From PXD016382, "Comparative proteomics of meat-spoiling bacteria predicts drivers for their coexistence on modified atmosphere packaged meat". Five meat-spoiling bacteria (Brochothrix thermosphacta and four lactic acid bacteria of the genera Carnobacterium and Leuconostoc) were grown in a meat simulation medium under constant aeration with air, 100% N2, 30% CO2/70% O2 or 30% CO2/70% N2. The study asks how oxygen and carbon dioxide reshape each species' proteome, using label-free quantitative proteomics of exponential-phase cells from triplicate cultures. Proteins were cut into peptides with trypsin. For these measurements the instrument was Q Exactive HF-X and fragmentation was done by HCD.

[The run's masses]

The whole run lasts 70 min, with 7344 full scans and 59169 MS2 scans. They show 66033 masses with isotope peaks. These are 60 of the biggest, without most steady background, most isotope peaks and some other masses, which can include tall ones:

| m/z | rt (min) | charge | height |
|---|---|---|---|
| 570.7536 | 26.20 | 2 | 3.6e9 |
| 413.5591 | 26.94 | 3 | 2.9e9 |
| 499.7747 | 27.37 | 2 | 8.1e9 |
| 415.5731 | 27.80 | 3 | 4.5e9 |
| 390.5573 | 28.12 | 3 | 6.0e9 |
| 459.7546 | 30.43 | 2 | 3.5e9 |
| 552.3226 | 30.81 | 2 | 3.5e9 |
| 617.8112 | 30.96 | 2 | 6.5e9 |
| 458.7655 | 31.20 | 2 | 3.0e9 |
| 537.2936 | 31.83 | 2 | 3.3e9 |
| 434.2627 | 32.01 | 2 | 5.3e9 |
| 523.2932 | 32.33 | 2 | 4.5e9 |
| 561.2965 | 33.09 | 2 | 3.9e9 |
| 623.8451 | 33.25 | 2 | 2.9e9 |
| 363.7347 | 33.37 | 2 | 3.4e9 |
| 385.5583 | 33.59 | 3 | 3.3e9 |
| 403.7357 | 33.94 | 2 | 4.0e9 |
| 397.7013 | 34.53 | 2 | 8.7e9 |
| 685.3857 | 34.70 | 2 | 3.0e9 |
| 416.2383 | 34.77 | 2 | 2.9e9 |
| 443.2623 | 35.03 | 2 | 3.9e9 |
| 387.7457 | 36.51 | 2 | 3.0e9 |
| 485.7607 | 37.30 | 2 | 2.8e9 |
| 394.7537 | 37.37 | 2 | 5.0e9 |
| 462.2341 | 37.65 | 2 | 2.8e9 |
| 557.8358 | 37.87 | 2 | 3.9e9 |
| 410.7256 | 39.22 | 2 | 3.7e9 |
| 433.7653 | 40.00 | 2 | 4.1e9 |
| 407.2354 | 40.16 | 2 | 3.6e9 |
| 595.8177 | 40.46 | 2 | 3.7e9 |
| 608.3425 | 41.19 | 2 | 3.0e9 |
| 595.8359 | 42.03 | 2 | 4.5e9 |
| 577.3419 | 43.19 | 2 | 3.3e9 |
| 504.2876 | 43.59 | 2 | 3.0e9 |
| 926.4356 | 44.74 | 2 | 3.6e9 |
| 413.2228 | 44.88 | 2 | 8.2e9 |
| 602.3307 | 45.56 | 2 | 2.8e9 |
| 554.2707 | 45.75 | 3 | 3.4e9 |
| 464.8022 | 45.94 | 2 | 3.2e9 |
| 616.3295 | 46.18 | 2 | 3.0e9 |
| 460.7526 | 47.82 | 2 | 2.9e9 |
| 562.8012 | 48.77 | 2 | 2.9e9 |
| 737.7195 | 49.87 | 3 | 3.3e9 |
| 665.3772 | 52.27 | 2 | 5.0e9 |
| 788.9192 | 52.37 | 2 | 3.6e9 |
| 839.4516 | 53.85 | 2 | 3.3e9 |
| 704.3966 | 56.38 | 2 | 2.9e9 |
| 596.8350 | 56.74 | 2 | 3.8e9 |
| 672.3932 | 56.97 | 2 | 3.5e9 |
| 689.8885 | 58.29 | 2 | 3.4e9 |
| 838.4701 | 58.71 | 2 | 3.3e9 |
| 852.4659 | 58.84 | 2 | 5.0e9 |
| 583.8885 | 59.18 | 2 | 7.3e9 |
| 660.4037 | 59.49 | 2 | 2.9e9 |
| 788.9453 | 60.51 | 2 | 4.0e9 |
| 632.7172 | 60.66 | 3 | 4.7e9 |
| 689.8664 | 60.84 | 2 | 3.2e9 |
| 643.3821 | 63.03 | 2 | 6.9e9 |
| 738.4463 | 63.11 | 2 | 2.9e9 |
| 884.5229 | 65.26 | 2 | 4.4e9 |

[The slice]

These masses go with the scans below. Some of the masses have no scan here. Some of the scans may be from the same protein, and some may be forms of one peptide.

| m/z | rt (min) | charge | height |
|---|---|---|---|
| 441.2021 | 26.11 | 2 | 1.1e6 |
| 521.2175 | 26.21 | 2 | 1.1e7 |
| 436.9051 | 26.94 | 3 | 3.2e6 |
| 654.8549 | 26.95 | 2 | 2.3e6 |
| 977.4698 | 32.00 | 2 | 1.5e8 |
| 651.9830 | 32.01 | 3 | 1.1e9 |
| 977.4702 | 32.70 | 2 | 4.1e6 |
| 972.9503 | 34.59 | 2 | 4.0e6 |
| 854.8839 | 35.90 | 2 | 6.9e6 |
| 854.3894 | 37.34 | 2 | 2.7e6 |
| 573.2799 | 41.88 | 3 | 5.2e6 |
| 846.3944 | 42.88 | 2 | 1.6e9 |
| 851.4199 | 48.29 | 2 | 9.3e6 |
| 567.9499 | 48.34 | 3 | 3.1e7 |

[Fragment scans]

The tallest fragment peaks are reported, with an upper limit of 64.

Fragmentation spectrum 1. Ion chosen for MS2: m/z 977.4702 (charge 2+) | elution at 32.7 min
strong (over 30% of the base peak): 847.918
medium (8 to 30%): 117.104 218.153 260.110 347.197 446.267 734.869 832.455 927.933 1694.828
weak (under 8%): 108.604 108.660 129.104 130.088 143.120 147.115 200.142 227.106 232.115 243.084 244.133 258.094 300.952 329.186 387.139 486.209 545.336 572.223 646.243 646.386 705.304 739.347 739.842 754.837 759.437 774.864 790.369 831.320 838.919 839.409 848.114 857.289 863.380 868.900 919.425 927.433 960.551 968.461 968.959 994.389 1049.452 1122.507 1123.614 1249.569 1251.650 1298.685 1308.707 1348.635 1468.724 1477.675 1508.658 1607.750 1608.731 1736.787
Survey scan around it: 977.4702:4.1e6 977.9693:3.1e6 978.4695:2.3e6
Interpretation: VC(cam)PEC(cam)GQYKGETVVEAK, probability 99%
Protein: Large ribosomal subunit protein bL32 (rpmF, A0A1D2KPS4)
Ions assigned:
129.104: y1-H2O
130.088: y1-NH3
147.115: y1
200.142: y2-H2O
218.153: y2
227.106: int. PE
232.115: a2
258.094: int. C(cam)P
260.110: b2
329.186: y3-H2O
347.197: y3
387.139: int. C(cam)PE
446.267: y4
486.209: b4
545.336: y5
572.223: int. PEC(cam)GQ
646.243: b5
646.386: y6
705.304: b12++
734.869: y13++
754.837: b13++
831.320: b7
832.455: y8
838.919: y15-H2O++
839.409: y15-NH3++
847.918: y15++
868.900: b15++
919.425: y16-NH3++
927.933: y16++
960.551: y9
968.461: precursor-H2O++
968.959: precursor-NH3++
994.389: b8
1123.614: y10
1308.707: y12
1468.724: y13
1508.658: b13
1607.750: b14
1694.828: y15
1736.787: b15

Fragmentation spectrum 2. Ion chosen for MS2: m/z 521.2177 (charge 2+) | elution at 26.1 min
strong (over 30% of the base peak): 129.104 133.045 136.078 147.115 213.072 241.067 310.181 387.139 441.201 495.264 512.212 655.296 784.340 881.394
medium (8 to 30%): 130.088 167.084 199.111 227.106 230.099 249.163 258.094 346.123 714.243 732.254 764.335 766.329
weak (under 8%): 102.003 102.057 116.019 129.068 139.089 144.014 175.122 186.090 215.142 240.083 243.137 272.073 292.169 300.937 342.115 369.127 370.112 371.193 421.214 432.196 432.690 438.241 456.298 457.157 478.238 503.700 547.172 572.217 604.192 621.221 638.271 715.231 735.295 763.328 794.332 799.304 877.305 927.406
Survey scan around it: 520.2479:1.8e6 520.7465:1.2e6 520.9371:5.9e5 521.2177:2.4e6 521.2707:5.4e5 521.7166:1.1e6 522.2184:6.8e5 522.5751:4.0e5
Interpretation: C(cam)PEC(cam)GQYK, probability 99%
Protein: Large ribosomal subunit protein bL32 (rpmF, A0A1D2KPS4)
Ions assigned:
102.057: immonium E
129.104: y1-H2O
130.088: y1-NH3
133.045: a1
136.078: immonium Y
147.115: y1
186.090: int. GQ
199.111: int. PE-CO
227.106: int. PE
230.099: a2
240.083: b2-H2O
258.094: b2
292.169: y2-H2O
310.181: y2
346.123: int. C(cam)GQ
369.127: b3-H2O
387.139: b3
421.214: y3-NH3
432.196: y7-H2O++
432.690: y7-NH3++
438.241: y3
441.201: y7++
478.238: y4-NH3
495.264: y4
512.212: precursor-H2O++
547.172: b4
572.217: int. PEC(cam)GQ
604.192: b5
638.271: y5-NH3
655.296: y5
714.243: b6-H2O
715.231: b6-NH3
732.254: b6
766.329: y6-H2O
784.340: y6
877.305: b7-H2O
881.394: y7

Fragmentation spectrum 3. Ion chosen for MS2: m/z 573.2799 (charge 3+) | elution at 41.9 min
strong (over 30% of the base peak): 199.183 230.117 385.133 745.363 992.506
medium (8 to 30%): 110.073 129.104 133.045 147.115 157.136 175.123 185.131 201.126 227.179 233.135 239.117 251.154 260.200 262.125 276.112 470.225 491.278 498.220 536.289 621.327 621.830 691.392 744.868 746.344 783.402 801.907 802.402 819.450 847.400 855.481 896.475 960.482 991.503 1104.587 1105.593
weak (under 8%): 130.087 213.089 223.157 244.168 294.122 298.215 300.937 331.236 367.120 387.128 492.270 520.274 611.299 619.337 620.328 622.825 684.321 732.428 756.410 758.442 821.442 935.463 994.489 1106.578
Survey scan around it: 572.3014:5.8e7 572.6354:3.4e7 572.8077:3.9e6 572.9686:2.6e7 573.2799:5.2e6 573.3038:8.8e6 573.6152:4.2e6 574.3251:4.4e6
Interpretation: THFKLEVPGM(ox)TAC(cam)PN, probability 20%; THFKLEVP(ox)GMTAC(cam)PN, probability 10%
The doubt is over which residue is modified.
Protein: Large ribosomal subunit protein bL32 (rpmF, A0A1D2KPS4), if the peptide is right
Ions assigned, taking the likeliest candidate:
110.073: immonium H
213.089: y2-NH3
230.117: y2
239.117: b2
756.410: b6
855.481: b7
992.506: b9-NH3

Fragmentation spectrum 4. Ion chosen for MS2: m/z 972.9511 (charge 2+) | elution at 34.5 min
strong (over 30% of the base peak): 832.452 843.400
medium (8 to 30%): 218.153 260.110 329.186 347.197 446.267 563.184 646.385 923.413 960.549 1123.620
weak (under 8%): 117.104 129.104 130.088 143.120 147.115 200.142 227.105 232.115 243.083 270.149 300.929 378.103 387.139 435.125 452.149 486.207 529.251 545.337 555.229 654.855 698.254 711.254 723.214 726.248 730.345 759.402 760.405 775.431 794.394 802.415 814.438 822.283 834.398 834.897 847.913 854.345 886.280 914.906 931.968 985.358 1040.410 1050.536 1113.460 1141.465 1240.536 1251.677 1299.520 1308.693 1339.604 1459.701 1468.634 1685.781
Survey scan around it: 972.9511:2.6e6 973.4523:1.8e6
Compared with scan 1, the neutral mass is about 9.04 Da lighter. Recurring here: scan 1's y3, y4, y5, y6, y8, y9, y10 and y12. Shifted by that mass, divided by the ion's charge: that scan's b7 to 822.283, b8 to 985.358, y13 to 1459.701, y13++ to 730.345, y15 to 1685.781.
Interpretation: VC(cam)PEC(triox)GQYKGETVVEAK, probability 90%
Protein: Large ribosomal subunit protein bL32 (rpmF, A0A1D2KPS4)
Ions assigned:
129.104: y1-H2O
130.088: y1-NH3
147.115: y1
200.142: y2-H2O
218.153: y2
227.105: int. PE
232.115: a2
260.110: b2
329.186: y3-H2O
347.197: y3
378.103: int. PEC(triox)
387.139: int. C(cam)PE
435.125: int. PEC(triox)G
446.267: y4
486.207: b4
545.337: y5
563.184: int. PEC(triox)GQ
646.385: y6
654.855: y12++
726.248: int. PEC(triox)GQY
730.345: y13++
775.431: y7
814.438: y8-H2O
822.283: b7
832.452: y8
834.398: y15-H2O++
834.897: y15-NH3++
843.400: y15++
914.906: y16-NH3++
923.413: y16++
960.549: y9
985.358: b8
1113.460: b9
1123.620: y10
1251.677: y11
1299.520: b11
1308.693: y12
1459.701: y13
1685.781: y15

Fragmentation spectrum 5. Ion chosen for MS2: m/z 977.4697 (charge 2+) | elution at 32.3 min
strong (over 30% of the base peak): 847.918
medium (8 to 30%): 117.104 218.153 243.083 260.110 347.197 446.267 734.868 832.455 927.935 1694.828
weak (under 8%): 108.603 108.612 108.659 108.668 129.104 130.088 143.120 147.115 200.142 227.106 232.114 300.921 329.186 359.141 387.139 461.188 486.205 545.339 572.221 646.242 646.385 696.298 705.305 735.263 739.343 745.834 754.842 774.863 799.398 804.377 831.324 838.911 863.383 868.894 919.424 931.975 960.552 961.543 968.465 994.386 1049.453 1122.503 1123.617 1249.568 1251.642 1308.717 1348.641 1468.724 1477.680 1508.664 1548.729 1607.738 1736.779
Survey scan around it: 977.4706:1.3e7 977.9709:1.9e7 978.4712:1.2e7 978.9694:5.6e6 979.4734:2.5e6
The same precursor as scan 1 and at about the same time. Recurring here: that scan's y8, y9, y10, y13, y13++, y15, y15++ and y16++.
Interpretation: VC(cam)PEC(cam)GQYKGETVVEAK, probability 99%
Protein: Large ribosomal subunit protein bL32 (rpmF, A0A1D2KPS4)
Ions assigned:
129.104: y1-H2O
130.088: y1-NH3
147.115: y1
200.142: y2-H2O
218.153: y2
227.106: int. PE
232.114: a2
260.110: b2
329.186: y3-H2O
347.197: y3
387.139: int. C(cam)PE
446.267: y4
486.205: b4
545.339: y5
572.221: int. PEC(cam)GQ
646.242: b5
646.385: y6
696.298: b12-H2O++
705.305: b12++
734.868: y13++
745.834: b13-H2O++
754.842: b13++
799.398: y14++
804.377: b14++
831.324: b7
832.455: y8
838.911: y15-H2O++
847.918: y15++
868.894: b15++
919.424: y16-NH3++
927.935: y16++
960.552: y9
968.465: precursor-H2O++
994.386: b8
1123.617: y10
1468.724: y13
1508.664: b13
1607.738: b14
1694.828: y15
1736.779: b15

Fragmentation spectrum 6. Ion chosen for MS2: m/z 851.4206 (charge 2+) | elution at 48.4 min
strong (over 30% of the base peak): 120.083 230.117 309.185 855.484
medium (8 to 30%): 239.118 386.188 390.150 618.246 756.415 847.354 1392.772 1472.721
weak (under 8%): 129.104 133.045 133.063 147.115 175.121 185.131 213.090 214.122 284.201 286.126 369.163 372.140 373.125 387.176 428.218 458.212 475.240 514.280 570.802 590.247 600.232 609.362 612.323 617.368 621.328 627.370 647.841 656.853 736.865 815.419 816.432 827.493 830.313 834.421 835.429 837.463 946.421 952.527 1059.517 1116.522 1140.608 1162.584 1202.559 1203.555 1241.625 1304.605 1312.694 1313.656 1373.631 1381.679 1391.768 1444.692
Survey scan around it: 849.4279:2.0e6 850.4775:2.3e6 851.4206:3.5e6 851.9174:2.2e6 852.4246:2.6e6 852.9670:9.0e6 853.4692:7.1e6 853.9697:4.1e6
Interpretation: THFKLEVPGMTAC(cam)PN, probability 99%
Protein: Large ribosomal subunit protein bL32 (rpmF, A0A1D2KPS4)
Ions assigned:
120.083: immonium F
133.045: immonium C(cam)
133.063: y1
213.090: y2-NH3
230.117: y2
239.118: b2
286.126: int. PGM
372.140: y3-H2O
373.125: y3-NH3
386.188: b3
387.176: int. PGMT
390.150: y3
458.212: int. PGMTA
514.280: b4
570.802: b10++
609.362: b5-H2O
612.323: b11-H2O++
618.246: int. PGMTAC(cam)
621.328: b11++
627.370: b5
647.841: b12-H2O++
656.853: b12++
736.865: b13++
756.415: b6
827.493: a7
837.463: b7-H2O
847.354: y8
855.484: b7
946.421: y9
952.527: b8
1140.608: b10
1312.694: b12
1472.721: b13

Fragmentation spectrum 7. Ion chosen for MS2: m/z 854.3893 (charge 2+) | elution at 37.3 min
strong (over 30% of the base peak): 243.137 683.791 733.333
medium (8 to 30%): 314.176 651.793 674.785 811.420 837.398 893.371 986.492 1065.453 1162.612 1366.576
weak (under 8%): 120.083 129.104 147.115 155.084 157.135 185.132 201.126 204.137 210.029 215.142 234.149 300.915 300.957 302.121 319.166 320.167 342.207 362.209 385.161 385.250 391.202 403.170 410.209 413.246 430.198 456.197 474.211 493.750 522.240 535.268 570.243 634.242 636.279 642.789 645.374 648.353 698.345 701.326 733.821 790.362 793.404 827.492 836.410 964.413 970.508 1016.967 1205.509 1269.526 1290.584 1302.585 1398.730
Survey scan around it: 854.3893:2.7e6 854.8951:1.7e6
Interpretation: LEVPGM(ox)TAC(cam)PNC(cam)GASK, probability 99%
Protein: Large ribosomal subunit protein bL32 (rpmF, A0A1D2KPS4)
Ions assigned:
129.104: y1-H2O
147.115: y1
155.084: int. PG
215.142: a2
234.149: y2
243.137: b2
302.121: int. PGM(ox)
342.207: b3
362.209: y4
403.170: int. PGM(ox)T
474.211: int. PGM(ox)TA
522.240: y5
634.242: int. PGM(ox)TAC(cam)
636.279: y6
651.793: y13-CH4SO++
674.785: y13-H2O++
683.791: y13++
733.333: y7
893.371: y8
964.413: y9
1065.453: y10
1269.526: y12
1366.576: y13

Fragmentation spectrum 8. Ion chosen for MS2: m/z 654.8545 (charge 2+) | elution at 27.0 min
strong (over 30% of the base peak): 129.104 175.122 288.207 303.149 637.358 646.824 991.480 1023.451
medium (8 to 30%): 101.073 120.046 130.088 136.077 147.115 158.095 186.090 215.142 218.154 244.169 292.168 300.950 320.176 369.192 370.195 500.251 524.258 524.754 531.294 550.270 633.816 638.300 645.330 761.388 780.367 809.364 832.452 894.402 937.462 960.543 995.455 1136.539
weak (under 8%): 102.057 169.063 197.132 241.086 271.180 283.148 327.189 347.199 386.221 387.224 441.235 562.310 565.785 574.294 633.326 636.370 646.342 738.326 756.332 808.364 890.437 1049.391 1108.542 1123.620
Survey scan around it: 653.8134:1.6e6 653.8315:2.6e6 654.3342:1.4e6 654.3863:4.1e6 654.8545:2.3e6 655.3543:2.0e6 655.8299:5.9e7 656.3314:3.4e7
Against scan 5, the neutral mass is about 645.23 Da lighter. Recurring here: that scan's y1, y2, y3, y8, y9 and y10. Moved by the same mass: that scan's b7 to 186.090 (b2 here).
Interpretation: GQYKGETVVEAK, probability 85%
Protein: Large ribosomal subunit protein bL32 (rpmF, A0A1D2KPS4)
Ions assigned:
101.073: immonium Q
102.057: immonium E
129.104: y1-H2O
130.088: y1-NH3
136.077: immonium Y
147.115: y1
158.095: a2
169.063: b2-NH3
186.090: b2
218.154: y2
347.199: y3
562.310: y10++
646.342: precursor-NH3++
832.452: y8
960.543: y9
1123.620: y10

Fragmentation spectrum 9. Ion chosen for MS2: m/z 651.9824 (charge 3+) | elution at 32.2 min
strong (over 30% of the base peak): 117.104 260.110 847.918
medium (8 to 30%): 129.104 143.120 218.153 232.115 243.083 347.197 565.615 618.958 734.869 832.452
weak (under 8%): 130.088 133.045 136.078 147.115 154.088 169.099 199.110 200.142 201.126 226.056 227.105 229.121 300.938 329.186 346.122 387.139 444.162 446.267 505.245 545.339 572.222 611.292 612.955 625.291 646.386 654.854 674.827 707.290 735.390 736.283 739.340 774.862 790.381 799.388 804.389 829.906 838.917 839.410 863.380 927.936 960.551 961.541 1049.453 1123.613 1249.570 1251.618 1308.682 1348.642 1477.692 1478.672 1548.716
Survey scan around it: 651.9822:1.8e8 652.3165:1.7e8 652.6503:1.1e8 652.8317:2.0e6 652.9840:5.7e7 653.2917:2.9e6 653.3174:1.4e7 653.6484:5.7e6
The same neutral mass as scan 1, in a different charge state and at about the same time. Shared peaks include scan 1's y5, y6, y8, y9, y10, y13++, y15++ and y16++.
Interpretation: VC(cam)PEC(cam)GQYKGETVVEAK, probability 99%
Protein: Large ribosomal subunit protein bL32 (rpmF, A0A1D2KPS4)
Ions assigned:
129.104: y1-H2O
130.088: y1-NH3
133.045: immonium C(cam)
136.078: immonium Y
147.115: y1
199.110: int. PE-CO
200.142: y2-H2O
201.126: y2-NH3
218.153: y2
227.105: int. PE
229.121: int. VE
232.115: a2
260.110: b2
329.186: y3-H2O
346.122: int. C(cam)GQ
347.197: y3
387.139: int. C(cam)PE
444.162: int. PEC(cam)G
446.267: y4
545.339: y5
565.615: y15+++
572.222: int. PEC(cam)GQ
618.958: y16+++
646.386: y6
654.854: y12++
734.869: y13++
790.381: y14-H2O++
799.388: y14++
832.452: y8
838.917: y15-H2O++
839.410: y15-NH3++
847.918: y15++
927.936: y16++
960.551: y9
1123.613: y10

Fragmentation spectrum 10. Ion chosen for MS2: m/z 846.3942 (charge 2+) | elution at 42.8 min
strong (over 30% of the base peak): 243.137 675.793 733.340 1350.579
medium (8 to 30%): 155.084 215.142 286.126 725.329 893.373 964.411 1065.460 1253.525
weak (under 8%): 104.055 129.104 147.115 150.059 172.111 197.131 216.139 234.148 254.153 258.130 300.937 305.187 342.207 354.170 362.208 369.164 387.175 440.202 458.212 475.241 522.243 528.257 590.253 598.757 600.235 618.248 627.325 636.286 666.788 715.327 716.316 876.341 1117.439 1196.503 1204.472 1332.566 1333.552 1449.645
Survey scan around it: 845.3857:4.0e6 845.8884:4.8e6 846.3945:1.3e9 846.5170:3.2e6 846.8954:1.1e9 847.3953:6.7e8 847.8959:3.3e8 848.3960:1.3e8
Compared with scan 7, this peptide measures about 15.99 Da lighter. Recurring here: scan 7's y2, y4, y5, y6, y7, y8, y9 and y10. Moved by the same mass, divided by the ion's charge: that scan's y12 to 1253.525, y13 to 1350.579, y13++ to 675.793.
Interpretation: LEVPGMTAC(cam)PNC(cam)GASK, probability 99%
Protein: Large ribosomal subunit protein bL32 (rpmF, A0A1D2KPS4)
Ions assigned:
104.055: immonium M
129.104: y1-H2O
147.115: y1
155.084: int. PG
197.131: int. VP
215.142: a2
216.139: y2-H2O
234.148: y2
243.137: b2
254.153: int. VPG
286.126: int. PGM
305.187: y3
342.207: b3
362.208: y4
387.175: int. PGMT
458.212: int. PGMTA
522.243: y5
598.757: y11++
618.248: int. PGMTAC(cam)
627.325: b6
636.286: y6
666.788: y13-H2O++
675.793: y13++
715.327: y7-H2O
716.316: y7-NH3
725.329: y14++
733.340: y7
876.341: y8-NH3
893.373: y8
964.411: y9
1065.460: y10
1196.503: y11
1253.525: y12
1332.566: y13-H2O
1333.552: y13-NH3
1350.579: y13
1449.645: y14

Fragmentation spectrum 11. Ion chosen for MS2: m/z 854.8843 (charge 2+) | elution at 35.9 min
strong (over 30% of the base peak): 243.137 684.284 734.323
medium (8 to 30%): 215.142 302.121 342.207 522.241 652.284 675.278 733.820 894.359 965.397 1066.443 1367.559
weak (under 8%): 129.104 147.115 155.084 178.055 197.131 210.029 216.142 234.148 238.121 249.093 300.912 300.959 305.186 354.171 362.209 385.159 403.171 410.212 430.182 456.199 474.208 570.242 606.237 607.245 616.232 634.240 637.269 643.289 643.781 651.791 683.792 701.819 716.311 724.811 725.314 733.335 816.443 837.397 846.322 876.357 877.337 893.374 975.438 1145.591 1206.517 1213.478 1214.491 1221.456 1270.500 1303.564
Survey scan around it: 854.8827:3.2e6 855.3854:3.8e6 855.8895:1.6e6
Relative to scan 7, this peptide measures about 0.99 Da heavier. Shared peaks include that scan's b2, b3, y1, y2, y4 and y5. Moved by the same mass: that scan's y6 to 637.269, y7 to 734.323, y8 to 894.359, y9 to 965.397, y10 to 1066.443.
Interpretation: LEVPGM(ox)TAC(cam)PN(deam)C(cam)GASK, probability 99%
Protein: Large ribosomal subunit protein bL32 (rpmF, A0A1D2KPS4)
Ions assigned:
129.104: y1-H2O
147.115: y1
155.084: int. PG
197.131: int. VP
215.142: a2
234.148: y2
243.137: b2
249.093: int. M(ox)T
302.121: int. PGM(ox)
305.186: y3
342.207: b3
362.209: y4
403.171: int. PGM(ox)T
430.182: int. TAC(cam)P
474.208: int. PGM(ox)TA
522.241: y5
607.245: y11++
634.240: int. PGM(ox)TAC(cam)
637.269: y6
652.284: y13-CH4SO++
675.278: y13-H2O++
684.284: y13++
701.819: y14-CH4SO++
716.311: y7-H2O
724.811: y14-H2O++
725.314: y14-H2O++ isotope
733.820: y14++
734.323: y7
877.337: y8-NH3
894.359: y8
965.397: y9
975.438: b9
1066.443: y10
1213.478: y11
1214.491: y11 isotope
1270.500: y12
1303.564: y13-CH4SO
1367.559: y13

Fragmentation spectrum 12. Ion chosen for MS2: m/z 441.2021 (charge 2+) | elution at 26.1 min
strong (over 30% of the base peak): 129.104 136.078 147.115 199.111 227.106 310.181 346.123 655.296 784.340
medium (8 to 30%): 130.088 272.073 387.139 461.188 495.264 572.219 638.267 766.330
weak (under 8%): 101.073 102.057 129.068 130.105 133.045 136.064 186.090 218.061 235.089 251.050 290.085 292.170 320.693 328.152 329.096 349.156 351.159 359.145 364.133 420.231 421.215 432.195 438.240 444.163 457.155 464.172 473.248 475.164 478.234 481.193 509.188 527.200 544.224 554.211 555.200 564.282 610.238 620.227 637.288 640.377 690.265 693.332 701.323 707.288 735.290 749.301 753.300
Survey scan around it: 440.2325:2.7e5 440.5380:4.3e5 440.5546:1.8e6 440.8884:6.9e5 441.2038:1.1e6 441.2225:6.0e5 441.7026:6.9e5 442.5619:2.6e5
Relative to scan 2, the neutral mass is about 160.03 Da lighter. Shared peaks include scan 2's y1, y2, y3, y4, y5 and y6. Moved by the same mass: that scan's b3 to 227.106 (b2 here), b4 to 387.139 (b3 here), b5 to 444.163 (b4 here), b6 to 572.219 (b5 here).
Interpretation: PEC(cam)GQYK, probability 99%
Protein: Large ribosomal subunit protein bL32 (rpmF, A0A1D2KPS4)
Ions assigned:
101.073: immonium Q
102.057: immonium E
129.104: y1-H2O
130.088: y1-NH3
133.045: immonium C(cam)
136.078: immonium Y
147.115: y1
186.090: int. GQ
199.111: a2
218.061: int. C(cam)G
227.106: b2
272.073: int. EC(cam)-H2O
290.085: int. EC(cam)
292.170: y2-H2O
310.181: y2
328.152: y5++
346.123: int. C(cam)GQ
349.156: int. GQY
359.145: a3
387.139: b3
420.231: y3-H2O
421.215: y3-NH3
432.195: precursor-H2O++
438.240: y3
444.163: b4
475.164: int. EC(cam)GQ
478.234: y4-NH3
495.264: y4
509.188: int. C(cam)GQY
544.224: a5
554.211: b5-H2O
555.200: b5-NH3
572.219: b5
638.267: y5-NH3
655.296: y5
707.288: a6
735.290: b6
766.330: y6-H2O
784.340: y6

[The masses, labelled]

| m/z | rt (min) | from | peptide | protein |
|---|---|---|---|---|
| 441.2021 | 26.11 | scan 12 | PEC(cam)GQYK | rpmF |
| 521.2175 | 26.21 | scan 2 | C(cam)PEC(cam)GQYK | rpmF |
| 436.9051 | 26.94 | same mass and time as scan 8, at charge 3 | GQYKGETVVEAK | rpmF |
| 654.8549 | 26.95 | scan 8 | GQYKGETVVEAK | rpmF |
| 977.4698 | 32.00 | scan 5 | VC(cam)PEC(cam)GQYKGETVVEAK | rpmF |
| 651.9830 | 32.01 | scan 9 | VC(cam)PEC(cam)GQYKGETVVEAK | rpmF |
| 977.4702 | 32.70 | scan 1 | VC(cam)PEC(cam)GQYKGETVVEAK | rpmF |
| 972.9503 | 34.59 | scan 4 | VC(cam)PEC(triox)GQYKGETVVEAK | rpmF |
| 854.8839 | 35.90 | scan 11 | LEVPGM(ox)TAC(cam)PN(deam)C(cam)GASK | rpmF |
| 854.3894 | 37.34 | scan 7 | LEVPGM(ox)TAC(cam)PNC(cam)GASK | rpmF |
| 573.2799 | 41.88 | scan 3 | THFKLEVPGM(ox)TAC(cam)PN (only a guess) | rpmF, if the peptide is right |
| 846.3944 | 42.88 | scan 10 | LEVPGMTAC(cam)PNC(cam)GASK | rpmF |
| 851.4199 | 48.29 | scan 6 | THFKLEVPGMTAC(cam)PN | rpmF |
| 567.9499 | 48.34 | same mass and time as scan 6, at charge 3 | THFKLEVPGMTAC(cam)PN | rpmF |

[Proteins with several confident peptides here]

- Scans 1, 2, 4, 5, 6, 7, 8, 9, 10, 11 and 12: 6 peptides of Large ribosomal subunit protein bL32 (rpmF, A0A1D2KPS4). These scans cover residues 18-37 and 42-58 of its 59 residues. Scan 3 may belong here too.